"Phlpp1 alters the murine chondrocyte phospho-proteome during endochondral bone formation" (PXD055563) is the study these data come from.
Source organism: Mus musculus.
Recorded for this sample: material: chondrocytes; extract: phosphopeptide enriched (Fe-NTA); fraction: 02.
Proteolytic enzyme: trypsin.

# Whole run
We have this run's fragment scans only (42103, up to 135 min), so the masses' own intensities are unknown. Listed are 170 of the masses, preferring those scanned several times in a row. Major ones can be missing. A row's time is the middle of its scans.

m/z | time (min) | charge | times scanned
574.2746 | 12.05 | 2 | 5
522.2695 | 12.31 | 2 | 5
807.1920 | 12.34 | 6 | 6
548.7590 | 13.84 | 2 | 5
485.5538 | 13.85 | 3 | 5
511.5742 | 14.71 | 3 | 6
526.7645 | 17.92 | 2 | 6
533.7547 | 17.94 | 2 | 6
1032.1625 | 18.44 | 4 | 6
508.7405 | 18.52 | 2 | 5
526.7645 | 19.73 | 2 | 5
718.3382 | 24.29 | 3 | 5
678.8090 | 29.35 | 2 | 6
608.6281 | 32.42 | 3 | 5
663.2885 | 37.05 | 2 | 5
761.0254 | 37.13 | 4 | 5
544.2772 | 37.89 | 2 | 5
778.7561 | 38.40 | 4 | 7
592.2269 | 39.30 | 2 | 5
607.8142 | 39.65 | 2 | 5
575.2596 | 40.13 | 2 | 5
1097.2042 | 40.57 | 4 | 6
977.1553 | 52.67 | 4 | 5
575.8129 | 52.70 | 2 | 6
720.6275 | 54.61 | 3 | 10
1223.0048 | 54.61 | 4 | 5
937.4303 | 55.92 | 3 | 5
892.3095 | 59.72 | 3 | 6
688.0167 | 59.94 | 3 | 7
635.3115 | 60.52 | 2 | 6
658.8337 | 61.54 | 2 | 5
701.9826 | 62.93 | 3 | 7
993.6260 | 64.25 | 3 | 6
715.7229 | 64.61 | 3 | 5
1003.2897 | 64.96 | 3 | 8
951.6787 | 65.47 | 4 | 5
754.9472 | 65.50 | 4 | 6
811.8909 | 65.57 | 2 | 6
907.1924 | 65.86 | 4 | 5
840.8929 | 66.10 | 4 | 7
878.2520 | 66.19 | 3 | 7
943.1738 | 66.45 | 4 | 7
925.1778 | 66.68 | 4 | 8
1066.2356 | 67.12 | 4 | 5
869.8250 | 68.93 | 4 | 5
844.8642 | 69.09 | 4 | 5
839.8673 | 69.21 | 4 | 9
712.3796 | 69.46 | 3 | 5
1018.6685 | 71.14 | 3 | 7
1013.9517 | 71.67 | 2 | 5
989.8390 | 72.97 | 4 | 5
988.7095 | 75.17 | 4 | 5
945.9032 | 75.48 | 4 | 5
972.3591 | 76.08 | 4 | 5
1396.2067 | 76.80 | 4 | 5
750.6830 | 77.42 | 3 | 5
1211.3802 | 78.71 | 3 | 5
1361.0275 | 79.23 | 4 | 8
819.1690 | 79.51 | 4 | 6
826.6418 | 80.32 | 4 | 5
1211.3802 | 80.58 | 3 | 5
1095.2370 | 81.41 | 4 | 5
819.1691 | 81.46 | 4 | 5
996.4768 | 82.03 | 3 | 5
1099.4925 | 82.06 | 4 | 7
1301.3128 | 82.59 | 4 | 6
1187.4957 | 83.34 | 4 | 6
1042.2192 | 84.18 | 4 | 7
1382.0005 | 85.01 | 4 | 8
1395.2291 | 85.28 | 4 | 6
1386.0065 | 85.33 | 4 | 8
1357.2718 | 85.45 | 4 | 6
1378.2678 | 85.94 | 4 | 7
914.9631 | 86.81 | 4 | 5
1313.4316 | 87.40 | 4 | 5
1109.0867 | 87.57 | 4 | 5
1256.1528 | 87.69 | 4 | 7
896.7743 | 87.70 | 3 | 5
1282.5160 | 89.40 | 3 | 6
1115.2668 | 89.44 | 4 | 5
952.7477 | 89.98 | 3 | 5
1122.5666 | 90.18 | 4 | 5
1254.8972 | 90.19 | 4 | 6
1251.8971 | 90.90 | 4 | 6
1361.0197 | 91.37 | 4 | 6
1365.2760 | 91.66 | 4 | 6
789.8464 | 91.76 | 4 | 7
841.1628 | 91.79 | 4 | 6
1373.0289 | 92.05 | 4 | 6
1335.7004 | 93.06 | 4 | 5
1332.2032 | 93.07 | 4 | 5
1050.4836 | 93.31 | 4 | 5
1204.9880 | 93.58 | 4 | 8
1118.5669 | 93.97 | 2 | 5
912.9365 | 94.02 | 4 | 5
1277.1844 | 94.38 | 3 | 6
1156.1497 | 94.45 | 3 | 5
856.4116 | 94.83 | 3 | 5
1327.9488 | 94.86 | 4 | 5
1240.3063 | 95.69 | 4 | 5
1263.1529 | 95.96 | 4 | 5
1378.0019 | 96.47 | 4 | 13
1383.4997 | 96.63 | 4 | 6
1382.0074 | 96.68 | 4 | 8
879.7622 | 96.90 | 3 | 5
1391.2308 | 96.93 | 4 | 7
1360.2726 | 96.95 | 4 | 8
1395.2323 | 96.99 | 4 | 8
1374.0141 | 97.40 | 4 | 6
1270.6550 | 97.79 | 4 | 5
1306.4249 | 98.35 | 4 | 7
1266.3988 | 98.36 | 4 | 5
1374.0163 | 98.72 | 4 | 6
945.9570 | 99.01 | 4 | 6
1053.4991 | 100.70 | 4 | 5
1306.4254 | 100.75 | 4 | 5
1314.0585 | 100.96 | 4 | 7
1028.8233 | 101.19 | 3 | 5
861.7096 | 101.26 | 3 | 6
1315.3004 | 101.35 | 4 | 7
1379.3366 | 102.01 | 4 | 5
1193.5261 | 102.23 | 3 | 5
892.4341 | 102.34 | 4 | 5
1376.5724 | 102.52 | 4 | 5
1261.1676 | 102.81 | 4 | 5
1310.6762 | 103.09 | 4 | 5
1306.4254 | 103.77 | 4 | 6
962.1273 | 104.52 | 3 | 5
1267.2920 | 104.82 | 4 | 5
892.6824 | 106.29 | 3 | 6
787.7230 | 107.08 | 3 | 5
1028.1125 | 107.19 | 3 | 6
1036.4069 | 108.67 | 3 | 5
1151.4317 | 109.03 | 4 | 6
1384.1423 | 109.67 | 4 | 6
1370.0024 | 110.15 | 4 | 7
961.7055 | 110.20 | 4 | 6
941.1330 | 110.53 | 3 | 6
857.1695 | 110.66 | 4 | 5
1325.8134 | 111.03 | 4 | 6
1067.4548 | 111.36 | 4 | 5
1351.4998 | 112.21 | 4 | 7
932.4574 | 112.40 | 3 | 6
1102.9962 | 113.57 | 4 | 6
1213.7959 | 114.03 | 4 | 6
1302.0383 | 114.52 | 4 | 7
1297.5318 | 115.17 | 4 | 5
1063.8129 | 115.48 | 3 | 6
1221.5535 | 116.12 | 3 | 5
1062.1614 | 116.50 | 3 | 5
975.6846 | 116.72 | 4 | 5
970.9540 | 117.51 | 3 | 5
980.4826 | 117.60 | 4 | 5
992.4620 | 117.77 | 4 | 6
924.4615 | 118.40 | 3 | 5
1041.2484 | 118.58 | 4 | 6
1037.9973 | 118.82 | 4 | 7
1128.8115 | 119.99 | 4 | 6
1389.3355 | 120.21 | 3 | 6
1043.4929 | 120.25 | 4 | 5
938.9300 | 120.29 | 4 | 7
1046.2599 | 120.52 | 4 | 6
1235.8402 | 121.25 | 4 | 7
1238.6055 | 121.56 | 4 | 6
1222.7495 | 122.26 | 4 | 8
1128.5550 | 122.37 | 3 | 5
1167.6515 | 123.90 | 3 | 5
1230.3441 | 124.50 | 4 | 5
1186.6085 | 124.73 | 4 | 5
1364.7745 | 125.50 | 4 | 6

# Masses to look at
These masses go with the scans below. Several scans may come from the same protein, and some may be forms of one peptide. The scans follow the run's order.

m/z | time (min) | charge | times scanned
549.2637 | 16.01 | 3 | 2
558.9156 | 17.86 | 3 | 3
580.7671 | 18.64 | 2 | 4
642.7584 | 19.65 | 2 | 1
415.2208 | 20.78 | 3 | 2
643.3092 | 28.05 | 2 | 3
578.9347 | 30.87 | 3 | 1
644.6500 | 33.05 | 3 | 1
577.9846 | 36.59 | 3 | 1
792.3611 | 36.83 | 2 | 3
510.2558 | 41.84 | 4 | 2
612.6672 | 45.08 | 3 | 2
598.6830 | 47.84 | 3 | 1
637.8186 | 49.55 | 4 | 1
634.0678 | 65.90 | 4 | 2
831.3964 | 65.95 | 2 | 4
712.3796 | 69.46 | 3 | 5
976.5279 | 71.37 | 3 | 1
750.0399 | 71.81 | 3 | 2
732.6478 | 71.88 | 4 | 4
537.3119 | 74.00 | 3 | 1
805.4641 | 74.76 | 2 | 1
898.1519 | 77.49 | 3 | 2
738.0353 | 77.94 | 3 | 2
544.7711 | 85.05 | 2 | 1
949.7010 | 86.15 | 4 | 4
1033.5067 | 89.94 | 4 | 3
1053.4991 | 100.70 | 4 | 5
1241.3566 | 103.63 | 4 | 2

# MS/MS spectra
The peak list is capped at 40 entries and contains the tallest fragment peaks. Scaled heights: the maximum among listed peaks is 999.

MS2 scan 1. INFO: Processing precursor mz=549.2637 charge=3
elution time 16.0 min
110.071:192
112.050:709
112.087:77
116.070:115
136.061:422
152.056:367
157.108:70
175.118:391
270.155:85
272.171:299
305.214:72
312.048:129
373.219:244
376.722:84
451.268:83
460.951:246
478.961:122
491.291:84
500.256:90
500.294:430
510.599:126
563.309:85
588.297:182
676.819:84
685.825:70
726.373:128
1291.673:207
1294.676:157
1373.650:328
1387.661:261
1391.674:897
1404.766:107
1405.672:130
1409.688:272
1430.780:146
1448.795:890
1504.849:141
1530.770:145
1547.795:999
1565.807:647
Fragment ions:
y_1: 175.118
y_3: 373.219
b_4: 563.309
b_5: 726.373
y_1-H2O: 157.108
b_9-H3PO4^2+: 588.297
H immonium: 110.071
R-NH3 immonium: 112.087
intact tag: 305.214
Putative peptide: (+304.21)-GGSGYHSRS(+79.97)PTR
Confidence: favoured
Other contenders: (+304.21)-GGSGYHS(+79.97)RSPTR (outside chance)
Positional isomers that this scan does not fully resolve.
From: Serine/arginine repetitive matrix protein 2 (Srrm2, Q8BTI8)

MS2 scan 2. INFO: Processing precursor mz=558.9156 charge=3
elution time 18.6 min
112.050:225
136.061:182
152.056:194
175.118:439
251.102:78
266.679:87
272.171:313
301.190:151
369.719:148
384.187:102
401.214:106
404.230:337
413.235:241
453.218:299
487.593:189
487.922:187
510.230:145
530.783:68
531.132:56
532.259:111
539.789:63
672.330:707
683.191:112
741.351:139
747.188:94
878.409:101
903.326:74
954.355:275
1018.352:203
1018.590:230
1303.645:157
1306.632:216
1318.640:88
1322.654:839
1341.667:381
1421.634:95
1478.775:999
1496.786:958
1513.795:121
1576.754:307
Fragment ions:
y_1: 175.118
y_3: 401.214
y_6: 672.330
b_2^2+: 266.679
y_3-NH3: 384.187
y_7-H3PO4: 741.351
y_8-H3PO4: 878.409
b_3-H3PO4^2+: 301.190
b_4-H3PO4^2+: 369.719
b_5-H3PO4^2+: 453.218
Putative peptide: (+304.21)-ARS(+79.97)HS(+79.97)PSSPER
Confidence: secure
From: Serine/arginine repetitive matrix protein 2 (Srrm2, Q8BTI8)

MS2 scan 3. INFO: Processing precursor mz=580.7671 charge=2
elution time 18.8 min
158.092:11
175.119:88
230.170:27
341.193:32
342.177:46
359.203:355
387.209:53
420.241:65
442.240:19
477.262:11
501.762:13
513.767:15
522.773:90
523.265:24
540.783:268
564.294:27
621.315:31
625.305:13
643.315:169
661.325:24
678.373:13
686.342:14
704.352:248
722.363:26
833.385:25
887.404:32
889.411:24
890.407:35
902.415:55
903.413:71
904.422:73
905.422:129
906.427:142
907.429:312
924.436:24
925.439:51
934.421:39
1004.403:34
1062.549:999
Fragment ions:
y_1: 175.119
y_3: 359.203
b_1: 420.241
b_2: 477.262
b_3: 564.294
b_4: 621.315
y_1-NH3: 158.092
y_3-H2O: 341.193
y_3-NH3: 342.177
y_4-H3PO4: 442.240
y_7-H3PO4: 643.315
b_5-H3PO4: 704.352
Putative peptide: (+304.21)-DGSGT(+79.97)PSR
Confidence: secure
From: Serine/arginine repetitive matrix protein 2 (Srrm2, Q8BTI8)

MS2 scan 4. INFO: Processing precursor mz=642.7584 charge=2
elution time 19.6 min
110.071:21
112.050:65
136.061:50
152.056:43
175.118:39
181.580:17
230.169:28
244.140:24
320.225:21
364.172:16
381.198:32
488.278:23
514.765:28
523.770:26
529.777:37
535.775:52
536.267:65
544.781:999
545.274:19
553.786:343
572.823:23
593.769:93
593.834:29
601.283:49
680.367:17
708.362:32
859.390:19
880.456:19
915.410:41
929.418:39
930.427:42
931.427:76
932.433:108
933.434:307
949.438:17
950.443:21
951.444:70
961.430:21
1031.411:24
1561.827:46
Fragment ions:
y_1: 175.118
y_2-H3PO4: 244.140
y_3-H3PO4: 381.198
y_5-H3PO4: 601.283
b_3-H3PO4: 488.278
b_5-H3PO4: 708.362
p-H3PO4^2+: 593.769
H immonium: 110.071
Putative peptide: (+304.21)-GGS(+79.97)GYHS(+79.97)R
Confidence: probable
From: Serine/arginine repetitive matrix protein 2 (Srrm2, Q8BTI8)

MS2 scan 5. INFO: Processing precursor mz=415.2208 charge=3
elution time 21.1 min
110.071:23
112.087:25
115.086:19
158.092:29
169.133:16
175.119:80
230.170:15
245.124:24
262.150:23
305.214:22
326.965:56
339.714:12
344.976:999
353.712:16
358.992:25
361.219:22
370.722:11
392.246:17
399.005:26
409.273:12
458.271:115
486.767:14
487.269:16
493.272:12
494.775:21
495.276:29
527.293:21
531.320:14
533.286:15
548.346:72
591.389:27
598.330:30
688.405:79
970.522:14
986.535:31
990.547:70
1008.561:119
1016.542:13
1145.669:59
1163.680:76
Fragment ions:
y_1: 175.119
y_2: 262.150
y_3: 361.219
y_4: 458.271
b_1: 392.246
b_2: 548.346
y_1-NH3: 158.092
y_2-NH3: 245.124
y_5-H3PO4: 527.293
y_6-H3PO4: 598.330
b_2-NH3: 531.320
b_4-H3PO4: 688.405
a_3: 591.389
R-NH3 immonium: 112.087
intact tag: 305.214
Putative peptide: (+304.21)-SRAS(+79.97)PVSR
Confidence: secure
From: Serine/arginine repetitive matrix protein 2 (Srrm2, Q8BTI8)

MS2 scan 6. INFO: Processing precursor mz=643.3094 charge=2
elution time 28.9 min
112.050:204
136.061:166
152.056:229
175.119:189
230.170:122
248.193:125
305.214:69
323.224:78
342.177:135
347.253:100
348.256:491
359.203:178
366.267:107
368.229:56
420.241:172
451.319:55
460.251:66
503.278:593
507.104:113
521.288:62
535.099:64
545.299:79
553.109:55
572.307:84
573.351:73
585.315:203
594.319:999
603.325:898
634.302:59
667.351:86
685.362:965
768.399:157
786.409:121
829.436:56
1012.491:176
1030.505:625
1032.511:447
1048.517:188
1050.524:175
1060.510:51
Fragment ions:
y_1: 175.119
y_3: 359.203
y_4: 460.251
y_6: 685.362
b_1: 420.241
y_3-NH3: 342.177
y_6-H2O: 667.351
y_7-H3PO4: 768.399
b_2-H3PO4: 503.278
b_5-H3PO4: 829.436
p-H3PO4^2+: 594.319
p-H2O^2+: 634.302
intact tag: 305.214
Putative peptide: (+304.21)-DT(+79.97)PQTPSR
Confidence: secure
From: Serine/arginine repetitive matrix protein 2 (Srrm2, Q8BTI8)

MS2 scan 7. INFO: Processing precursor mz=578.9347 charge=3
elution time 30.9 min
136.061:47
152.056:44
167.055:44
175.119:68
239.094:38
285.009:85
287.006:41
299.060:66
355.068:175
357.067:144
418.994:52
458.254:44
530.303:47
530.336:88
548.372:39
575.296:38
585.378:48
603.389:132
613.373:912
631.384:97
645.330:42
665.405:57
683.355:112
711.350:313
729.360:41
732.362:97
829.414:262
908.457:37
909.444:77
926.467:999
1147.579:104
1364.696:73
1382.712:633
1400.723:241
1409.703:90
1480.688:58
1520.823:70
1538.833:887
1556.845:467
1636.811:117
Fragment ions:
y_1: 175.119
y_6: 645.330
y_7: 732.362
y_8: 829.414
y_9: 926.467
y_9-H2O: 908.457
y_9-NH3: 909.444
b_2-H3PO4: 530.336
b_3-H3PO4: 711.350
Putative peptide: (+304.21)-S(+79.97)RT(+79.97)PPSAPSQSR
Confidence: secure
From: Serine/arginine repetitive matrix protein 2 (Srrm2, Q8BTI8)

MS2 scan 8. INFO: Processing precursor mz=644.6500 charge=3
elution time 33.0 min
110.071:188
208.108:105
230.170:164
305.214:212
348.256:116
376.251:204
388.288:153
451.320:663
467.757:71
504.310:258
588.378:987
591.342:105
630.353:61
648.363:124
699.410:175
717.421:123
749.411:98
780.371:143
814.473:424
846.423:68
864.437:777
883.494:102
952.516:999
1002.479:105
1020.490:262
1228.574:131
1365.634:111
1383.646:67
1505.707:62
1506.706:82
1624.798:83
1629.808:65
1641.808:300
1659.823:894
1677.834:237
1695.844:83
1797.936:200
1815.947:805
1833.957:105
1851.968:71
Fragment ions:
y_1: 451.320
y_2: 588.378
y_3: 717.421
y_4: 814.473
b_1: 376.251
b_2: 504.310
b_3: 591.342
b_4: 648.363
b_5: 749.411
b_6: 864.437
y_3-H2O: 699.410
y_5-H3PO4: 883.494
b_4-H2O: 630.353
b_6-H2O: 846.423
b_8-H3PO4: 1020.490
b_11-H3PO4: 1383.646
a_1: 348.256
H immonium: 110.071
intact tag: 305.214
Putative peptide: (+304.21)-AQSGTDSS(+79.97)PEHK(+304.21)
Confidence: probable
From: Serine/arginine repetitive matrix protein 2 (Srrm2, Q8BTI8)

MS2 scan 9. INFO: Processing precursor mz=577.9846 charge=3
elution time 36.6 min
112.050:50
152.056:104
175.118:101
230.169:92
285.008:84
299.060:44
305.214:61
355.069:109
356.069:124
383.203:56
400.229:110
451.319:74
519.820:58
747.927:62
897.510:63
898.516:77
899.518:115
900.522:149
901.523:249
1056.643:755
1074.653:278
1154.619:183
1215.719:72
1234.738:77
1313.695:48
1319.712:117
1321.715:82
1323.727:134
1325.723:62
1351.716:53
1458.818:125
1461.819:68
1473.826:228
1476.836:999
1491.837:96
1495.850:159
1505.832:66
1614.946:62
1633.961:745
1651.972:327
Fragment ions:
y_1: 175.118
y_3: 400.229
y_8: 1313.695
y_3-NH3: 383.203
y_8-H3PO4: 1215.719
b_6-H3PO4: 1234.738
intact tag: 305.214
Putative peptide: (+304.21)-NNK(+304.21)SVT(+79.97)PQR
Confidence: favoured
Other contenders: (+304.21)-NNK(+304.21)S(+79.97)VTPQR (outside chance)
Positional isomers that this scan does not fully resolve.
From: Serine/arginine repetitive matrix protein 2 (Srrm2, Q8BTI8)

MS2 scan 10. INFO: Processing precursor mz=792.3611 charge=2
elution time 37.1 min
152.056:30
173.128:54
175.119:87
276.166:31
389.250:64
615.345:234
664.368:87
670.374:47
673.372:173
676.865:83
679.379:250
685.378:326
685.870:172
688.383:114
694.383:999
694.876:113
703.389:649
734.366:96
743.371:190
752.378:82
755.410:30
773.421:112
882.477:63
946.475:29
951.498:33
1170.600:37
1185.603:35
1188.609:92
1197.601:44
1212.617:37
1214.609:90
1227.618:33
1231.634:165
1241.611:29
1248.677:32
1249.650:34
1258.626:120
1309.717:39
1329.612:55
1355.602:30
Fragment ions:
y_1: 175.119
y_2: 276.166
y_3: 389.250
y_5: 615.345
p-H3PO4^2+: 743.371
Putative peptide: (+304.21)-S(+79.97)SRSS(+79.97)PELTR
Confidence: outside chance
Other contenders: (+304.21)-SS(+79.97)RSS(+79.97)PELTR (outside chance); (+304.21)-SSRS(+79.97)S(+79.97)PELTR (outside chance); (+304.21)-S(+79.97)S(+79.97)RSSPELTR (outside chance)
Positional isomers that this scan does not fully resolve.
From: Serine/arginine repetitive matrix protein 2 (Srrm2, Q8BTI8), if the peptide is right

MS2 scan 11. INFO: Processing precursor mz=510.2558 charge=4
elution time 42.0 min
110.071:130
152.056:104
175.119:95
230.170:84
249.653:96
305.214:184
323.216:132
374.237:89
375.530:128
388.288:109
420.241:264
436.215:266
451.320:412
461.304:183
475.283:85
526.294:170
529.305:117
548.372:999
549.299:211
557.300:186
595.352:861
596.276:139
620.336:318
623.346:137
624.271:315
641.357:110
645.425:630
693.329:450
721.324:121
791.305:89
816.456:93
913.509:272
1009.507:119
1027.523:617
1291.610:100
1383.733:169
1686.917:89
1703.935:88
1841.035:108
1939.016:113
Fragment ions:
y_1: 175.119
y_4: 436.215
y_5: 549.299
y_6: 620.336
y_8: 816.456
y_9: 913.509
b_1: 420.241
b_2: 557.300
y_14-H3PO4: 1383.733
b_7-H3PO4: 1027.523
a_2: 529.305
H immonium: 110.071
intact tag: 305.214
Putative peptide: (+304.21)-N(+0.98)HS(+79.97)GSRTPPVALSSSR
Confidence: probable
From: Serine/arginine repetitive matrix protein 2 (Srrm2, Q8BTI8)

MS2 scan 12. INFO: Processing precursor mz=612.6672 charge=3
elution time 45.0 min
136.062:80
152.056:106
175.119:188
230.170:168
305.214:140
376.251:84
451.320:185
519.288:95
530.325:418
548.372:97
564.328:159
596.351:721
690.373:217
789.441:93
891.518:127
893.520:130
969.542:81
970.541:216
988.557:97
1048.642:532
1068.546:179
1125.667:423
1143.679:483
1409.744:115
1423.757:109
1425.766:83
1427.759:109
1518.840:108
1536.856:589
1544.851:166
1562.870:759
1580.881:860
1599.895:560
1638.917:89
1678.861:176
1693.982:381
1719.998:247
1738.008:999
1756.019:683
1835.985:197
Fragment ions:
y_1: 175.119
y_5: 519.288
y_7: 1048.642
b_4-H3PO4: 690.373
p: 1835.985
intact tag: 305.214
Putative peptide: (+304.21)-S(+79.97)QTSPK(+304.21)GSLSR
Confidence: uncertain
Other contenders: (+304.21)-SQTS(+79.97)PK(+304.21)GSLSR (outside chance); (+304.21)-SQT(+79.97)SPK(+304.21)GSLSR (outside chance)
Positional isomers that this scan does not fully resolve.
From: Serine/arginine repetitive matrix protein 2 (Srrm2, Q8BTI8)

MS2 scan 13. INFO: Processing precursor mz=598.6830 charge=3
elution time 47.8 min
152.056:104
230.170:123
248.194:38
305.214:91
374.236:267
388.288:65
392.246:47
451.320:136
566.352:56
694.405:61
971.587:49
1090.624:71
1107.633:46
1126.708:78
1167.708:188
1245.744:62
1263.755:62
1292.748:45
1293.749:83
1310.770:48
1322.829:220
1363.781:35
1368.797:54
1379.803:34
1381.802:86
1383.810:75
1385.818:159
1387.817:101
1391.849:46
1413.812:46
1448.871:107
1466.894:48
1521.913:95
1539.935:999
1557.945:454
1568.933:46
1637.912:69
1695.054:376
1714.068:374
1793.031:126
Fragment ions:
y_1: 451.320
y_2: 566.352
y_3: 694.405
y_4: 1126.708
y_6: 1322.829
b_6-H3PO4: 1245.744
intact tag: 305.214
Putative peptide: (+304.21)-S(+79.97)PVK(+304.21)QDK(+304.21)
Confidence: probable
From: Serine/arginine repetitive matrix protein 2 (Srrm2, Q8BTI8)

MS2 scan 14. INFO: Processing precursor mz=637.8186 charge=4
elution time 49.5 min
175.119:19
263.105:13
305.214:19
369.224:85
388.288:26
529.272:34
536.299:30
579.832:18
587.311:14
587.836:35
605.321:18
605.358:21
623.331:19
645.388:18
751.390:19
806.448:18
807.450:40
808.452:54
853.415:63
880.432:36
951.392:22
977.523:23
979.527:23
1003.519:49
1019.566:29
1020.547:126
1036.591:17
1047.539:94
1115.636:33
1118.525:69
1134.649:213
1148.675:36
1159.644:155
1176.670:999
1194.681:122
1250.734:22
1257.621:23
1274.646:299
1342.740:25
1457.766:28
Fragment ions:
y_1: 175.119
y_4: 529.272
y_8: 951.392
b_3: 536.299
b_4: 623.331
b_5: 751.390
b_6: 880.432
y_8-H3PO4: 853.415
y_10-H3PO4: 1342.740
y_11-H3PO4: 1457.766
b_4-H2O: 605.321
intact tag: 305.214
Putative peptide: (+304.21)-SGSSQELDGK(+304.21)PSAS(+79.97)PQER
Confidence: favoured
Other contenders: (+304.21)-SGSSQELDGK(+304.21)PS(+79.97)ASPQER (outside chance)
Positional isomers that this scan does not fully resolve.
From: Serine/arginine repetitive matrix protein 2 (Srrm2, Q8BTI8)

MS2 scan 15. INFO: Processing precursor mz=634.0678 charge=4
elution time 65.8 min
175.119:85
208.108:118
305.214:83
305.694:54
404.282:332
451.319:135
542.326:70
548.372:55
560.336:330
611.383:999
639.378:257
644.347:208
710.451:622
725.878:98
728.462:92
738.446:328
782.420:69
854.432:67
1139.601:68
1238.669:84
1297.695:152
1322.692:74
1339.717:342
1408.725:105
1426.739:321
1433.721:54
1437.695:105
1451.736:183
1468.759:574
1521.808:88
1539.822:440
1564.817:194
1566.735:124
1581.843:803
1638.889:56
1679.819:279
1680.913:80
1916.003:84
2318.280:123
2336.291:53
Fragment ions:
y_1: 175.119
y_5: 644.347
y_11: 1437.695
y_12: 1566.735
y_13: 1679.819
b_1: 404.282
b_5: 854.432
y_9-H3PO4: 1139.601
y_10-H3PO4: 1238.669
y_11-H3PO4: 1339.717
y_12-H3PO4: 1468.759
y_13-H3PO4: 1581.843
y_14-H3PO4: 1680.913
b_3-H3PO4: 560.336
intact tag: 305.214
Putative peptide: (+304.21)-VSS(+79.97)PVLETVQQRT(+79.97)PSRER
Confidence: favoured
Other contenders: (+304.21)-VS(+79.97)SPVLETVQQRT(+79.97)PSRER (outside chance)
Positional isomers that this scan does not fully resolve.
From: Serine/arginine repetitive matrix protein 2 (Srrm2, Q8BTI8)

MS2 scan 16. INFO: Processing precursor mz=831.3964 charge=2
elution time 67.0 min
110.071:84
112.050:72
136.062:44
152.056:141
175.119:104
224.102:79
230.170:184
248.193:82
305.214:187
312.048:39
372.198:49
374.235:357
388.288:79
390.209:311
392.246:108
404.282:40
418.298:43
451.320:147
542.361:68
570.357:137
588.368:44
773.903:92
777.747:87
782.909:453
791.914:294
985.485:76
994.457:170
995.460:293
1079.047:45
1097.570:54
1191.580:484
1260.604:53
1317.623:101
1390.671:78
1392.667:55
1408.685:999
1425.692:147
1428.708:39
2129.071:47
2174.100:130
Fragment ions:
y_1: 175.119
y_3: 390.209
y_9: 994.457
y_3-H2O: 372.198
b_3-H3PO4: 570.357
intact tag: 305.214
Putative peptide: (+304.21)-S(+79.97)PVPSAFSDQSR
Confidence: probable
From: Serine/arginine repetitive matrix protein 2 (Srrm2, Q8BTI8)

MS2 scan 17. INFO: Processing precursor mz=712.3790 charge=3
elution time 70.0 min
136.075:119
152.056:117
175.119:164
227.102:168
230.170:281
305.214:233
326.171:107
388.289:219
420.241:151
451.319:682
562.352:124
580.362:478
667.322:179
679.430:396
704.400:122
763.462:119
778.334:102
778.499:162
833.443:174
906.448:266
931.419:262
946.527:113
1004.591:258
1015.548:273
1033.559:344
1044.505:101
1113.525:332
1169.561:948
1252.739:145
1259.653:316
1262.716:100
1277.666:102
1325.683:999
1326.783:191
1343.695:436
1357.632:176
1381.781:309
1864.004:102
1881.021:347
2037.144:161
Fragment ions:
y_1: 451.319
y_2: 580.362
y_3: 679.430
y_4: 778.499
y_6: 1004.591
b_5: 931.419
b_6: 1044.505
b_9: 1357.632
y_2-H2O: 562.352
b_4-H3PO4: 704.400
b_5-H3PO4: 833.443
b_6-H3PO4: 946.527
b_7-H3PO4: 1033.559
b_7-H2O: 1113.525
b_9-H3PO4: 1259.653
int(PEV): 326.171
intact tag: 305.214
Putative peptide: (+304.21)-RSS(+79.97)SELSPEVVEK(+304.21)
Confidence: uncertain
Other contenders: (+304.21)-RSSS(+79.97)ELSPEVVEK(+304.21) (outside chance); (+304.21)-RS(+79.97)SSELSPEVVEK(+304.21) (outside chance)
Positional isomers that this scan does not fully resolve.
From: Serine/arginine repetitive matrix protein 2 (Srrm2, Q8BTI8)

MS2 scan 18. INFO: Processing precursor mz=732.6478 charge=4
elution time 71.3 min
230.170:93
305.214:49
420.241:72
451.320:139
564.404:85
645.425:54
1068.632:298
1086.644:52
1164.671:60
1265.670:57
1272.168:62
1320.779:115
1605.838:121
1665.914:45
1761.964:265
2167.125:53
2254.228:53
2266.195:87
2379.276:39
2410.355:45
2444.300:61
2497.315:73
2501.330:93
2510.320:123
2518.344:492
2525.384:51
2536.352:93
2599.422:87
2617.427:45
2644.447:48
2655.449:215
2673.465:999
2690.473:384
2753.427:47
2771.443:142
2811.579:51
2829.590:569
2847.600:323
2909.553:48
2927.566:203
Fragment ions:
y_1: 451.320
y_2: 564.404
y_8: 1164.671
y_9: 1320.779
y_13: 1761.964
b_1: 420.241
y_16-H3PO4: 2410.355
b_4-H3PO4: 1068.632
b_9-H3PO4: 1665.914
b_14-H3PO4: 2167.125
b_15-H3PO4: 2266.195
b_16-H3PO4: 2379.276
p: 2927.566
intact tag: 305.214
Putative peptide: (+304.21)-DK(+304.21)FS(+79.97)PTQDRPESSTVLK(+304.21)
Confidence: favoured
Other contenders: (+304.21)-DK(+304.21)FSPT(+79.97)QDRPESSTVLK(+304.21) (outside chance)
Positional isomers that this scan does not fully resolve.
From: Serine/arginine repetitive matrix protein 2 (Srrm2, Q8BTI8)

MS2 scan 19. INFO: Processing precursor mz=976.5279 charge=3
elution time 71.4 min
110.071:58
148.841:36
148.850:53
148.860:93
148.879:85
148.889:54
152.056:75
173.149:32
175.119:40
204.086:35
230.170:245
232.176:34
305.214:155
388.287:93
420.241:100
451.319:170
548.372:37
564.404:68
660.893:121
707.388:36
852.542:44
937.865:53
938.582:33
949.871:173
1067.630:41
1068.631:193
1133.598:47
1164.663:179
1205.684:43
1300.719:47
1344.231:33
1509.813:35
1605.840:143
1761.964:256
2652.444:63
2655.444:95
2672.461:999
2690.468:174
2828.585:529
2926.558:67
Fragment ions:
y_1: 451.319
y_2: 564.404
y_6: 938.582
y_7: 1067.630
y_9^2+: 660.893
y_13: 1761.964
b_1: 420.241
b_2: 852.542
y_16-H3PO4^2+: 1205.684
b_4-H3PO4: 1068.631
b_8-H3PO4: 1509.813
b_15-H3PO4^2+: 1133.598
intact tag: 305.214
Putative peptide: (+304.21)-DK(+304.21)FS(+79.97)PTQDRPESSTVLK(+304.21)
Confidence: secure
From: Serine/arginine repetitive matrix protein 2 (Srrm2, Q8BTI8)

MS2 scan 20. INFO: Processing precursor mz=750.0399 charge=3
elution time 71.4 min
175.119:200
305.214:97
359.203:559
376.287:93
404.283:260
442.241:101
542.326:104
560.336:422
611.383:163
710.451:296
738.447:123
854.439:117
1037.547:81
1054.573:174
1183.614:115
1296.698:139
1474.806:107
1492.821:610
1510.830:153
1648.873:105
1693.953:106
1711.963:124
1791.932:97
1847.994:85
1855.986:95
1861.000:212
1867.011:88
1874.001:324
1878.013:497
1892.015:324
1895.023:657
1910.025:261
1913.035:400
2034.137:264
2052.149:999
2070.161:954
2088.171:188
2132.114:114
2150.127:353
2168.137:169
Fragment ions:
y_1: 175.119
y_3: 359.203
b_1: 404.283
b_5: 854.439
y_4-H3PO4: 442.241
y_9-H3PO4: 1054.573
y_10-H3PO4: 1183.614
y_13-H3PO4: 1492.821
b_3-H3PO4: 560.336
b_13-H3PO4: 1791.932
a_1: 376.287
intact tag: 305.214
Putative peptide: (+304.21)-VSS(+79.97)PVLETVQQRT(+79.97)PSR
Confidence: probable
Other contenders: (+304.21)-VS(+79.97)SPVLETVQQRT(+79.97)PSR (outside chance)
Positional isomers that this scan does not fully resolve.
From: Serine/arginine repetitive matrix protein 2 (Srrm2, Q8BTI8)

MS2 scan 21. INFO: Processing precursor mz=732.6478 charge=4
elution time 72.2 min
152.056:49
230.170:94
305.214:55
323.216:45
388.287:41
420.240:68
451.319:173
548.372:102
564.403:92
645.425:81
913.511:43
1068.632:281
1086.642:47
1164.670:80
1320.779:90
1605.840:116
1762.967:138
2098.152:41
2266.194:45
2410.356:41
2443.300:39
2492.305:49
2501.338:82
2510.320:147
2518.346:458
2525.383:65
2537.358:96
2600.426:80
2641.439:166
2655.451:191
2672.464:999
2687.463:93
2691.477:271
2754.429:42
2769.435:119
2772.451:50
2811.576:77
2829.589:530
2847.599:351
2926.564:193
Fragment ions:
y_1: 451.319
y_2: 564.403
y_8: 1164.670
y_9: 1320.779
b_1: 420.240
b_4: 1086.642
y_16-H3PO4: 2410.356
b_4-H2O: 1068.632
b_10-H3PO4: 1762.967
b_15-H3PO4: 2266.194
intact tag: 305.214
Putative peptide: (+304.21)-DK(+304.21)FSPT(+79.97)QDRPESSTVLK(+304.21)
Confidence: outside chance
Other contenders: (+304.21)-DK(+304.21)FS(+79.97)PTQDRPESSTVLK(+304.21) (outside chance); (+304.21)-DK(+304.21)FSPTQDRPESS(+79.97)TVLK(+304.21) (outside chance); (+304.21)-DK(+304.21)FSPTQDRPES(+79.97)STVLK(+304.21) (outside chance)
Positional isomers that this scan does not fully resolve.
From: Serine/arginine repetitive matrix protein 2 (Srrm2, Q8BTI8), if the peptide is right

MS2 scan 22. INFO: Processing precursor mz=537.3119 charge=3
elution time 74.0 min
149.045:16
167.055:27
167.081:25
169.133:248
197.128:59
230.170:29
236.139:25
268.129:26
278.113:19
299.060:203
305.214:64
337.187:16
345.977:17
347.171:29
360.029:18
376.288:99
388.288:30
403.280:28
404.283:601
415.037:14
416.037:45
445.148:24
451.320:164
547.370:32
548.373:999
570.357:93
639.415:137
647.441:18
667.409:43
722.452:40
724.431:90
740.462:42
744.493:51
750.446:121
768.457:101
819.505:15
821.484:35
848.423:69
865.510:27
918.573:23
Fragment ions:
y_1: 451.320
y_2: 548.373
y_3: 647.441
y_4: 744.493
b_1: 404.283
b_3-H3PO4: 570.357
b_4-H3PO4: 667.409
b_5-H3PO4: 768.457
b_5-H2O: 848.423
b_6-H3PO4: 865.510
a_1: 376.288
int(PV-CO): 169.133
int(PV): 197.128
intact tag: 305.214
Putative peptide: (+304.21)-VPS(+79.97)PTPVPK(+304.21)
Confidence: probable
From: Serine/arginine repetitive matrix protein 2 (Srrm2, Q8BTI8)

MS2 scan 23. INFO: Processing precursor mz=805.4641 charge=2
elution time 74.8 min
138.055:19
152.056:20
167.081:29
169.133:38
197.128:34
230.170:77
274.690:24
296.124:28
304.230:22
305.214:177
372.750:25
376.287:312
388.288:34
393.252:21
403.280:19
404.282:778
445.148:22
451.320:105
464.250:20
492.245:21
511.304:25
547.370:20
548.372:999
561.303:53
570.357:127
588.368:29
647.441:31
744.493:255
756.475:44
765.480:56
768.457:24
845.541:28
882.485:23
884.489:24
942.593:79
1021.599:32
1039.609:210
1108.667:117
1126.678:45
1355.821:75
The same neutral mass as scan 22, in a different charge state. Recurring here: that scan's b_1, y_1, y_2, y_3 and y_4.
Fragment ions:
y_1: 451.320
y_2: 548.372
y_3: 647.441
y_4: 744.493
y_4^2+: 372.750
y_5: 845.541
y_6: 942.593
b_1: 404.282
y_8-H3PO4: 1108.667
b_3-H3PO4: 570.357
b_5-H3PO4: 768.457
a_1: 376.287
p-H3PO4^2+: 756.475
int(PV-CO): 169.133
int(PV): 197.128
intact tag: 305.214
Putative peptide: (+304.21)-VPS(+79.97)PTPVPK(+304.21)
Confidence: secure
From: Serine/arginine repetitive matrix protein 2 (Srrm2, Q8BTI8)

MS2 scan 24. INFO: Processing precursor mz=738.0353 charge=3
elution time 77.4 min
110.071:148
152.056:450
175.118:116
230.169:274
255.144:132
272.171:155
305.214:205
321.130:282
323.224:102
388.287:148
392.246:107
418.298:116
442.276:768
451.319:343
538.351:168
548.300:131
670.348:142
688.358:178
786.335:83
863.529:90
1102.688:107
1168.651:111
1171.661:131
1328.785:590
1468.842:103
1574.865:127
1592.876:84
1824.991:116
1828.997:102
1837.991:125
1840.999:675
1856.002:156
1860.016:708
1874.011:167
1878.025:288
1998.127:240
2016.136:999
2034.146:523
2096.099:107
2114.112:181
Fragment ions:
y_1: 175.118
y_2: 272.171
y_4: 442.276
y_7: 1102.688
y_9: 1328.785
b_1: 392.246
y_2-NH3: 255.144
y_11-H3PO4: 1468.842
b_3-H3PO4: 548.300
b_5-H3PO4: 786.335
intact tag: 305.214
Putative peptide: (+304.21)-SS(+79.97)SAS(+79.97)PELK(+304.21)DGLPR
Confidence: uncertain
Other contenders: (+304.21)-SSS(+79.97)AS(+79.97)PELK(+304.21)DGLPR (uncertain)
Positional isomers that this scan does not fully resolve.
From: Serine/arginine repetitive matrix protein 2 (Srrm2, Q8BTI8)

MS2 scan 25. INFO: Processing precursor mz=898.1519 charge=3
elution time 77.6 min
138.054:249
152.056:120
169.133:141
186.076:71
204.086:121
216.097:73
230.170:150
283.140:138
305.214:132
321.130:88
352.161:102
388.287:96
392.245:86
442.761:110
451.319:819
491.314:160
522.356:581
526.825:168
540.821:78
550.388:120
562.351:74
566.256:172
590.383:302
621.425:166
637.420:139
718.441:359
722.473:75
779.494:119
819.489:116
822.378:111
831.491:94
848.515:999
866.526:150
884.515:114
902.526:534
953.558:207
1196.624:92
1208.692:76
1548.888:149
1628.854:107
Fragment ions:
y_1: 451.319
y_2: 522.356
y_3: 621.425
y_4: 722.473
y_5: 779.494
y_6: 866.526
y_7: 953.558
b_1: 392.245
b_2: 491.314
b_3: 590.383
b_4: 718.441
b_5: 819.489
b_8: 1196.624
y_6-H2O: 848.515
b_6-H3PO4: 902.526
int(SQ): 216.097
intact tag: 305.214
Putative peptide: (+304.21)-SVVQTT(+79.97)PVAGSQSLSSGTVAK(+304.21)
Confidence: secure
From: Serine/arginine repetitive matrix protein 2 (Srrm2, Q8BTI8)

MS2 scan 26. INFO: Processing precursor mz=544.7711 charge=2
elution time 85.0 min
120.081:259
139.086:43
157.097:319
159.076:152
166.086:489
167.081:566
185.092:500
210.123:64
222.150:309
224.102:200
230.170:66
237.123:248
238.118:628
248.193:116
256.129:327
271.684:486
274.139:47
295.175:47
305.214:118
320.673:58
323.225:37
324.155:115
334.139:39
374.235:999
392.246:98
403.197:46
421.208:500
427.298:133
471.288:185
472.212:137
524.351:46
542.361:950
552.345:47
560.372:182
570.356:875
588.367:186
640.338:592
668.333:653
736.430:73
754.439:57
Fragment ions:
y_1: 166.086
y_2: 237.123
y_3: 324.155
y_4: 421.208
b_1: 472.212
b_3: 668.333
y_4-H2O: 403.197
b_2-H3PO4: 471.288
b_3-H3PO4: 570.356
b_5-H3PO4: 754.439
a_3: 640.338
int(PSA-H2O): 238.118
int(PSA): 256.129
F immonium: 120.081
intact tag: 305.214
Putative peptide: (+304.21)-S(+79.97)PVPSAF
Confidence: secure
From: Serine/arginine repetitive matrix protein 2 (Srrm2, Q8BTI8)

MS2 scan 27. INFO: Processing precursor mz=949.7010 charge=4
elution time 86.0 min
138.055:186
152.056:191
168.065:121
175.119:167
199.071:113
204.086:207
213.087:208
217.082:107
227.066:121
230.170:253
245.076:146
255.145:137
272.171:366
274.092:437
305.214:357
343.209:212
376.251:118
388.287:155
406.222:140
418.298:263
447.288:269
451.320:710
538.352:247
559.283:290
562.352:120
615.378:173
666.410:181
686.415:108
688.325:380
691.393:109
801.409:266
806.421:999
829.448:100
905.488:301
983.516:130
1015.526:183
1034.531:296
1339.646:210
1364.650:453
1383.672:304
Fragment ions:
y_1: 451.320
y_2: 538.352
y_3: 666.410
b_5: 829.448
b_6: 1015.526
b_5-H2O^2+: 406.222
intact tag: 305.214
Putative peptide: (+304.21)-GHTQTWPDTSS(+79.97)PEVM(+15.99)QTQVES(+79.97)PLLQSK(+304.21)
Confidence: outside chance
Other contenders: (+304.21)-GHTQTWPDTS(+79.97)SPEVM(+15.99)QTQVES(+79.97)PLLQSK(+304.21) (outside chance); (+304.21)-GHTQTWPDTS(+79.97)S(+79.97)PEVM(+15.99)QTQVESPLLQSK(+304.21) (outside chance)
Positional isomers that this scan does not fully resolve.
From: Serine/arginine repetitive matrix protein 2 (Srrm2, Q8BTI8), if the peptide is right

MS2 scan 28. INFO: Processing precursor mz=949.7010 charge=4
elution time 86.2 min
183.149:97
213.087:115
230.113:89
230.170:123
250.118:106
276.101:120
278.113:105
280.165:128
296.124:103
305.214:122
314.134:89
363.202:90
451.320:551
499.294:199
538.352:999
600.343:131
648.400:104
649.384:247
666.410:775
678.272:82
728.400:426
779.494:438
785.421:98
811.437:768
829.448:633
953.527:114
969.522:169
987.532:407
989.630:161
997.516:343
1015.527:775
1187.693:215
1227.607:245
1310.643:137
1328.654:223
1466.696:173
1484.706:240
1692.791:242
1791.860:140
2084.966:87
Fragment ions:
y_1: 451.320
y_2: 538.352
y_3: 666.410
y_4: 779.494
y_6: 989.630
b_2: 499.294
b_3: 600.343
b_4: 728.400
b_5: 829.448
b_6: 1015.527
b_8: 1227.607
b_9: 1328.654
y_3-H2O: 648.400
y_3-NH3: 649.384
y_8-H3PO4: 1187.693
b_5-H2O: 811.437
b_6-H2O: 997.516
b_9-H2O: 1310.643
b_11-H3PO4: 1484.706
b_16-H3PO4: 2084.966
a_6: 987.532
int(PD): 213.087
int(TQ): 230.113
int(M(+15.99)Q): 276.101
int(PDT-H2O): 296.124
int(PDT): 314.134
intact tag: 305.214
Putative peptide: (+304.21)-GHTQTWPDTSS(+79.97)PEVM(+15.99)QTQVES(+79.97)PLLQSK(+304.21)
Confidence: favoured
Other contenders: (+304.21)-GHTQTWPDTS(+79.97)SPEVM(+15.99)QTQVES(+79.97)PLLQSK(+304.21) (outside chance)
Positional isomers that this scan does not fully resolve.
From: Serine/arginine repetitive matrix protein 2 (Srrm2, Q8BTI8)

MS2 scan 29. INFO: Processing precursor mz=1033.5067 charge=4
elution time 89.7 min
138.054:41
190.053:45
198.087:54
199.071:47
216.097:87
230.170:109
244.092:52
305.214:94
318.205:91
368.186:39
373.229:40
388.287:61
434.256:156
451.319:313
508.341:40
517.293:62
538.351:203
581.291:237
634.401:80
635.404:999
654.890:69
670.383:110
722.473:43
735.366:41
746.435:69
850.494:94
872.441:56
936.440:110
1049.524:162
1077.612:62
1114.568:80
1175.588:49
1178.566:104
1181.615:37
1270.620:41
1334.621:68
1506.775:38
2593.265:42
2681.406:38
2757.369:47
Fragment ions:
y_1: 451.319
y_2: 538.351
y_3: 635.404
y_3^2+: 318.205
y_5: 850.494
b_1: 434.256
b_2: 581.291
b_4: 735.366
b_6: 936.440
b_7: 1049.524
b_8: 1178.566
y_4-NH3: 746.435
y_4-H2O^2+: 373.229
y_22-H2O: 2681.406
b_2-CH4SO: 517.293
b_6-CH4SO: 872.441
b_8-CH4SO: 1114.568
b_10-H3PO4: 1334.621
int(QS-H2O): 198.087
int(QS): 216.097
int(DQ): 244.092
intact tag: 305.214
Putative peptide: (+304.21)-EM(+15.99)PGSNIESS(+79.97)PEVEERPAVLSALDQSQSQPSK(+304.21)
Confidence: uncertain
Other contenders: (+304.21)-EM(+15.99)PGSNIESSPEVEERPAVLSALDQS(+79.97)QSQPSK(+304.21) (outside chance); (+304.21)-EM(+15.99)PGSNIES(+79.97)SPEVEERPAVLSALDQSQSQPSK(+304.21) (outside chance); (+304.21)-EM(+15.99)PGSNIESSPEVEERPAVLS(+79.97)ALDQSQSQPSK(+304.21) (outside chance)
Positional isomers that this scan does not fully resolve.
From: Serine/arginine repetitive matrix protein 2 (Srrm2, Q8BTI8)

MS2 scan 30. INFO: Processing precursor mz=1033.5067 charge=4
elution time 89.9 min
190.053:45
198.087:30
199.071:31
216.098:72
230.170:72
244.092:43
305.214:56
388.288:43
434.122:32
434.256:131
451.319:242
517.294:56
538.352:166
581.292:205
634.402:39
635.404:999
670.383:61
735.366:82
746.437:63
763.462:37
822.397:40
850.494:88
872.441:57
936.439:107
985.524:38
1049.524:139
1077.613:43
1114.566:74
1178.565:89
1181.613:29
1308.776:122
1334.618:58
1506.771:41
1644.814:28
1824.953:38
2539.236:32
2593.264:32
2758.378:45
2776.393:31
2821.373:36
Fragment ions:
y_1: 451.319
y_2: 538.352
y_3: 635.404
y_4: 763.462
y_5: 850.494
b_1: 434.256
b_2: 581.292
b_4: 735.366
b_5: 822.397
b_6: 936.439
b_7: 1049.524
b_8: 1178.565
y_4-NH3: 746.437
b_2-CH4SO: 517.294
b_6-CH4SO: 872.441
b_7-CH4SO: 985.524
b_8-CH4SO: 1114.566
b_10-H3PO4: 1334.618
int(QS-H2O): 198.087
int(QS): 216.098
int(DQ): 244.092
intact tag: 305.214
Putative peptide: (+304.21)-EM(+15.99)PGSNIESS(+79.97)PEVEERPAVLSALDQSQSQPSK(+304.21)
Confidence: uncertain
Other contenders: (+304.21)-EM(+15.99)PGSNIES(+79.97)SPEVEERPAVLSALDQSQSQPSK(+304.21) (outside chance); (+304.21)-EM(+15.99)PGSNIESSPEVEERPAVLSALDQS(+79.97)QSQPSK(+304.21) (outside chance); (+304.21)-EM(+15.99)PGSNIESSPEVEERPAVLS(+79.97)ALDQSQSQPSK(+304.21) (outside chance)
Positional isomers that this scan does not fully resolve.
From: Serine/arginine repetitive matrix protein 2 (Srrm2, Q8BTI8)

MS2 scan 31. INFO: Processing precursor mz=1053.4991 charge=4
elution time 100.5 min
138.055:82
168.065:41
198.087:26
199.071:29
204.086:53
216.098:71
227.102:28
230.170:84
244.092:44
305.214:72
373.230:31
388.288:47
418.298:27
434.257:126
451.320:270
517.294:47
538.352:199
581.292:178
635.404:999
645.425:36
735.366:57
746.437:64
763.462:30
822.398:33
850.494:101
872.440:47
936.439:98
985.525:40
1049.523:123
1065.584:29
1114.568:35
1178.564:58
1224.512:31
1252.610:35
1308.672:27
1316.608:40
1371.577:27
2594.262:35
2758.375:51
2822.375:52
Fragment ions:
y_1: 451.320
y_2: 538.352
y_3: 635.404
y_4: 763.462
y_5: 850.494
y_7: 1065.584
y_9: 1308.672
b_1: 434.257
b_2: 581.292
b_4: 735.366
b_5: 822.398
b_6: 936.439
b_7: 1049.523
b_8: 1178.564
y_4-NH3: 746.437
y_4-H2O^2+: 373.230
b_2-CH4SO: 517.294
b_6-CH4SO: 872.440
b_7-CH4SO: 985.525
b_8-CH4SO: 1114.568
int(QS-H2O): 198.087
int(QS): 216.098
int(PE): 227.102
int(DQ): 244.092
intact tag: 305.214
Putative peptide: (+304.21)-EM(+15.99)PGSNIESS(+79.97)PEVEERPAVLS(+79.97)ALDQSQSQPSK(+304.21)
Confidence: uncertain
Other contenders: (+304.21)-EM(+15.99)PGSNIES(+79.97)S(+79.97)PEVEERPAVLSALDQSQSQPSK(+304.21) (outside chance); (+304.21)-EM(+15.99)PGSNIES(+79.97)SPEVEERPAVLS(+79.97)ALDQSQSQPSK(+304.21) (outside chance)
Positional isomers that this scan does not fully resolve.
From: Serine/arginine repetitive matrix protein 2 (Srrm2, Q8BTI8)

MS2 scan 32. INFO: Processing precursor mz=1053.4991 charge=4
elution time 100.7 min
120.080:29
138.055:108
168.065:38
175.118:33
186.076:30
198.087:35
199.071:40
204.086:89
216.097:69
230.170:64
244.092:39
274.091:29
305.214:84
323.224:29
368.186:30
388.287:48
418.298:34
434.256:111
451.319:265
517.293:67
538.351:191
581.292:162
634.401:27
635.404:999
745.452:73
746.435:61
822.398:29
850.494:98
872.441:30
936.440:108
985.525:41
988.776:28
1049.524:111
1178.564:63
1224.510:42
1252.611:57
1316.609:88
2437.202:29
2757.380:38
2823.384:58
Fragment ions:
y_1: 451.319
y_2: 538.351
y_3: 635.404
y_5: 850.494
b_1: 434.256
b_2: 581.292
b_5: 822.398
b_6: 936.440
b_7: 1049.524
b_8: 1178.564
y_4-H2O: 745.452
y_4-NH3: 746.435
y_19-NH3: 2437.202
b_2-CH4SO: 517.293
b_6-CH4SO: 872.441
b_7-CH4SO: 985.525
int(QS-H2O): 198.087
int(QS): 216.097
int(DQ): 244.092
intact tag: 305.214
Putative peptide: (+304.21)-EM(+15.99)PGSNIESS(+79.97)PEVEERPAVLSALDQS(+79.97)QSQPSK(+304.21)
Confidence: outside chance
Other contenders: (+304.21)-EM(+15.99)PGSNIESS(+79.97)PEVEERPAVLS(+79.97)ALDQSQSQPSK(+304.21) (outside chance); (+304.21)-EM(+15.99)PGSNIES(+79.97)S(+79.97)PEVEERPAVLSALDQSQSQPSK(+304.21) (outside chance); (+304.21)-EM(+15.99)PGSNIESSPEVEERPAVLS(+79.97)ALDQS(+79.97)QSQPSK(+304.21) (outside chance)
Positional isomers that this scan does not fully resolve.
From: Serine/arginine repetitive matrix protein 2 (Srrm2, Q8BTI8), if the peptide is right

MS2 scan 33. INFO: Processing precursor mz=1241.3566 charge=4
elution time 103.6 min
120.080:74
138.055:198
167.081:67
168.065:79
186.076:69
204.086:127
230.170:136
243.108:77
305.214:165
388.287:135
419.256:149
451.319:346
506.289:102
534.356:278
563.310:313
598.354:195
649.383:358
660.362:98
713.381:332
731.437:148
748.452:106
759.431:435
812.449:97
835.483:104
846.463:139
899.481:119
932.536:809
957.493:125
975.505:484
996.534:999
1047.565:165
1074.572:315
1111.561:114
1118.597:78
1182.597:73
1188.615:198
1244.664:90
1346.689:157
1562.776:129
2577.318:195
Fragment ions:
y_1: 451.319
y_2: 598.354
y_3: 713.381
y_4: 812.449
y_5: 899.481
y_6: 996.534
y_7: 1111.561
y_8: 1182.597
b_1: 419.256
b_2: 506.289
b_3: 563.310
b_4: 660.362
b_5: 759.431
b_6: 846.463
b_7: 975.505
b_8: 1074.572
b_9: 1188.615
b_11: 1346.689
y_2-CH4SO: 534.356
y_3-CH4SO: 649.383
y_4-CH4SO: 748.452
y_5-CH4SO: 835.483
y_6-CH4SO: 932.536
y_7-CH4SO: 1047.565
y_8-CH4SO: 1118.597
b_7-H2O: 957.493
b_13-H3PO4: 1562.776
a_5: 731.437
int(NQ): 243.108
F immonium: 120.080
intact tag: 305.214
Putative peptide: (+304.21)-NSGPVSEVNTGFS(+79.97)PEVK(+304.21)EELN(+0.98)GSFLNQTEADPSVDM(+15.99)K(+304.21)
Confidence: favoured
Other contenders: (+304.21)-NSGPVSEVNTGFS(+79.97)PEVK(+304.21)EELNGSFLN(+0.98)QTEADPSVDM(+15.99)K(+304.21) (outside chance)
From: Serine/arginine repetitive matrix protein 2 (Srrm2, Q8BTI8)

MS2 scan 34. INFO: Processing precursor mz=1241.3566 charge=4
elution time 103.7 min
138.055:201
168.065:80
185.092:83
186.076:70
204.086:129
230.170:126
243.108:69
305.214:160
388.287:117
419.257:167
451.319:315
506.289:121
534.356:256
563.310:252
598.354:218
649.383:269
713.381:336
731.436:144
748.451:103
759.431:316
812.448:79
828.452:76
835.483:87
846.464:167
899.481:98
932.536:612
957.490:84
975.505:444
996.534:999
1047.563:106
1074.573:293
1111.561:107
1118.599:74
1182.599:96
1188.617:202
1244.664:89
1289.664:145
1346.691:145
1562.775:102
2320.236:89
Fragment ions:
y_1: 451.319
y_2: 598.354
y_3: 713.381
y_4: 812.448
y_5: 899.481
y_6: 996.534
y_7: 1111.561
y_8: 1182.599
b_1: 419.257
b_2: 506.289
b_3: 563.310
b_5: 759.431
b_6: 846.464
b_7: 975.505
b_8: 1074.573
b_9: 1188.617
b_10: 1289.664
b_11: 1346.691
y_2-CH4SO: 534.356
y_3-CH4SO: 649.383
y_4-CH4SO: 748.451
y_5-CH4SO: 835.483
y_6-CH4SO: 932.536
y_7-CH4SO: 1047.563
y_8-CH4SO: 1118.599
b_6-H2O: 828.452
b_7-H2O: 957.490
b_13-H3PO4: 1562.775
b_17-H3PO4: 2320.236
a_5: 731.436
int(PS): 185.092
int(NQ): 243.108
intact tag: 305.214
Putative peptide: (+304.21)-NSGPVSEVNTGFS(+79.97)PEVK(+304.21)EELN(+0.98)GSFLNQTEADPSVDM(+15.99)K(+304.21)
Confidence: favoured
Other contenders: (+304.21)-NSGPVSEVNTGFS(+79.97)PEVK(+304.21)EELNGSFLN(+0.98)QTEADPSVDM(+15.99)K(+304.21) (outside chance)
From: Serine/arginine repetitive matrix protein 2 (Srrm2, Q8BTI8)

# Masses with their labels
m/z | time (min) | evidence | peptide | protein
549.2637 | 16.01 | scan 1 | (+304.21)-GGSGYHSRS(+79.97)PTR (site uncertain) | Srrm2
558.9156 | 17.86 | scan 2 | (+304.21)-ARS(+79.97)HS(+79.97)PSSPER | Srrm2
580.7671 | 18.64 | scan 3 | (+304.21)-DGSGT(+79.97)PSR | Srrm2
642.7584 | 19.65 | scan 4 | (+304.21)-GGS(+79.97)GYHS(+79.97)R | Srrm2
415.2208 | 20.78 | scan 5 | (+304.21)-SRAS(+79.97)PVSR | Srrm2
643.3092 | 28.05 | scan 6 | (+304.21)-DT(+79.97)PQTPSR | Srrm2
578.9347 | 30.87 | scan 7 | (+304.21)-S(+79.97)RT(+79.97)PPSAPSQSR | Srrm2
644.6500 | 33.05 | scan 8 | (+304.21)-AQSGTDSS(+79.97)PEHK(+304.21) | Srrm2
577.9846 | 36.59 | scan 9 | (+304.21)-NNK(+304.21)SVT(+79.97)PQR (site uncertain) | Srrm2
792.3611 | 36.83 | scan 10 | (+304.21)-S(+79.97)SRSS(+79.97)PELTR (only a guess) | Srrm2, if the peptide is right
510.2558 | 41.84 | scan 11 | (+304.21)-N(+0.98)HS(+79.97)GSRTPPVALSSSR | Srrm2
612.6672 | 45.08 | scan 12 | (+304.21)-S(+79.97)QTSPK(+304.21)GSLSR (site uncertain) | Srrm2
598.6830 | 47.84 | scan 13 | (+304.21)-S(+79.97)PVK(+304.21)QDK(+304.21) | Srrm2
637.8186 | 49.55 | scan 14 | (+304.21)-SGSSQELDGK(+304.21)PSAS(+79.97)PQER (site uncertain) | Srrm2
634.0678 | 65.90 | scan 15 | (+304.21)-VSS(+79.97)PVLETVQQRT(+79.97)PSRER (site uncertain) | Srrm2
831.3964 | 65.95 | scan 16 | (+304.21)-S(+79.97)PVPSAFSDQSR | Srrm2
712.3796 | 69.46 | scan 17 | (+304.21)-RSS(+79.97)SELSPEVVEK(+304.21) (site uncertain) | Srrm2
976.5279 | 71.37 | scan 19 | (+304.21)-DK(+304.21)FS(+79.97)PTQDRPESSTVLK(+304.21) | Srrm2
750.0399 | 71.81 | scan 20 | (+304.21)-VSS(+79.97)PVLETVQQRT(+79.97)PSR (site uncertain) | Srrm2
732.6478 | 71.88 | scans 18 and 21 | (+304.21)-DK(+304.21)FS(+79.97)PTQDRPESSTVLK(+304.21) (site uncertain) | Srrm2
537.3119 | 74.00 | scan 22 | (+304.21)-VPS(+79.97)PTPVPK(+304.21) | Srrm2
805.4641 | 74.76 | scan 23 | (+304.21)-VPS(+79.97)PTPVPK(+304.21) | Srrm2
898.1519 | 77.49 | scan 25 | (+304.21)-SVVQTT(+79.97)PVAGSQSLSSGTVAK(+304.21) | Srrm2
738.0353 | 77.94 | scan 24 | (+304.21)-SS(+79.97)SAS(+79.97)PELK(+304.21)DGLPR (site uncertain) | Srrm2
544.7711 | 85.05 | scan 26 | (+304.21)-S(+79.97)PVPSAF | Srrm2
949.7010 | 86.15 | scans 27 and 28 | (+304.21)-GHTQTWPDTSS(+79.97)PEVM(+15.99)QTQVES(+79.97)PLLQSK(+304.21) (site uncertain) | Srrm2
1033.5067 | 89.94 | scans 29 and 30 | (+304.21)-EM(+15.99)PGSNIESS(+79.97)PEVEERPAVLSALDQSQSQPSK(+304.21) (site uncertain) | Srrm2
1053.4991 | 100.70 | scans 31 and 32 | (+304.21)-EM(+15.99)PGSNIESS(+79.97)PEVEERPAVLS(+79.97)ALDQSQSQPSK(+304.21) (site uncertain) | Srrm2
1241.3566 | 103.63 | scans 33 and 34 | (+304.21)-NSGPVSEVNTGFS(+79.97)PEVK(+304.21)EELN(+0.98)GSFLNQTEADPSVDM(+15.99)K(+304.21) (uncertain) | Srrm2

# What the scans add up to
- Scans 1, 2, 3, 4, 5, 6, 7, 8, 9, 11, 12, 13, 14, 15, 16, 17, 18, 19, 20, 22, 23, 24, 25, 26, 28, 29, 30, 31, 33 and 34: 25 peptides of Serine/arginine repetitive matrix protein 2 (Srrm2, Q8BTI8). These scans cover residues 1028-1065, 1077-1083, 1148-1164, 1221-1252, 1293-1329, 1337-1349, 1358-1389, 1405-1412, 1424-1431, 1451-1470, 1495-1512, 1570-1581, 1772-1783, 1866-1873, 2050-2065, 2360-2371, 2404-2436 and 2533-2541 of its 2703 residues. Scans 10, 21, 27 and 32 may belong here too.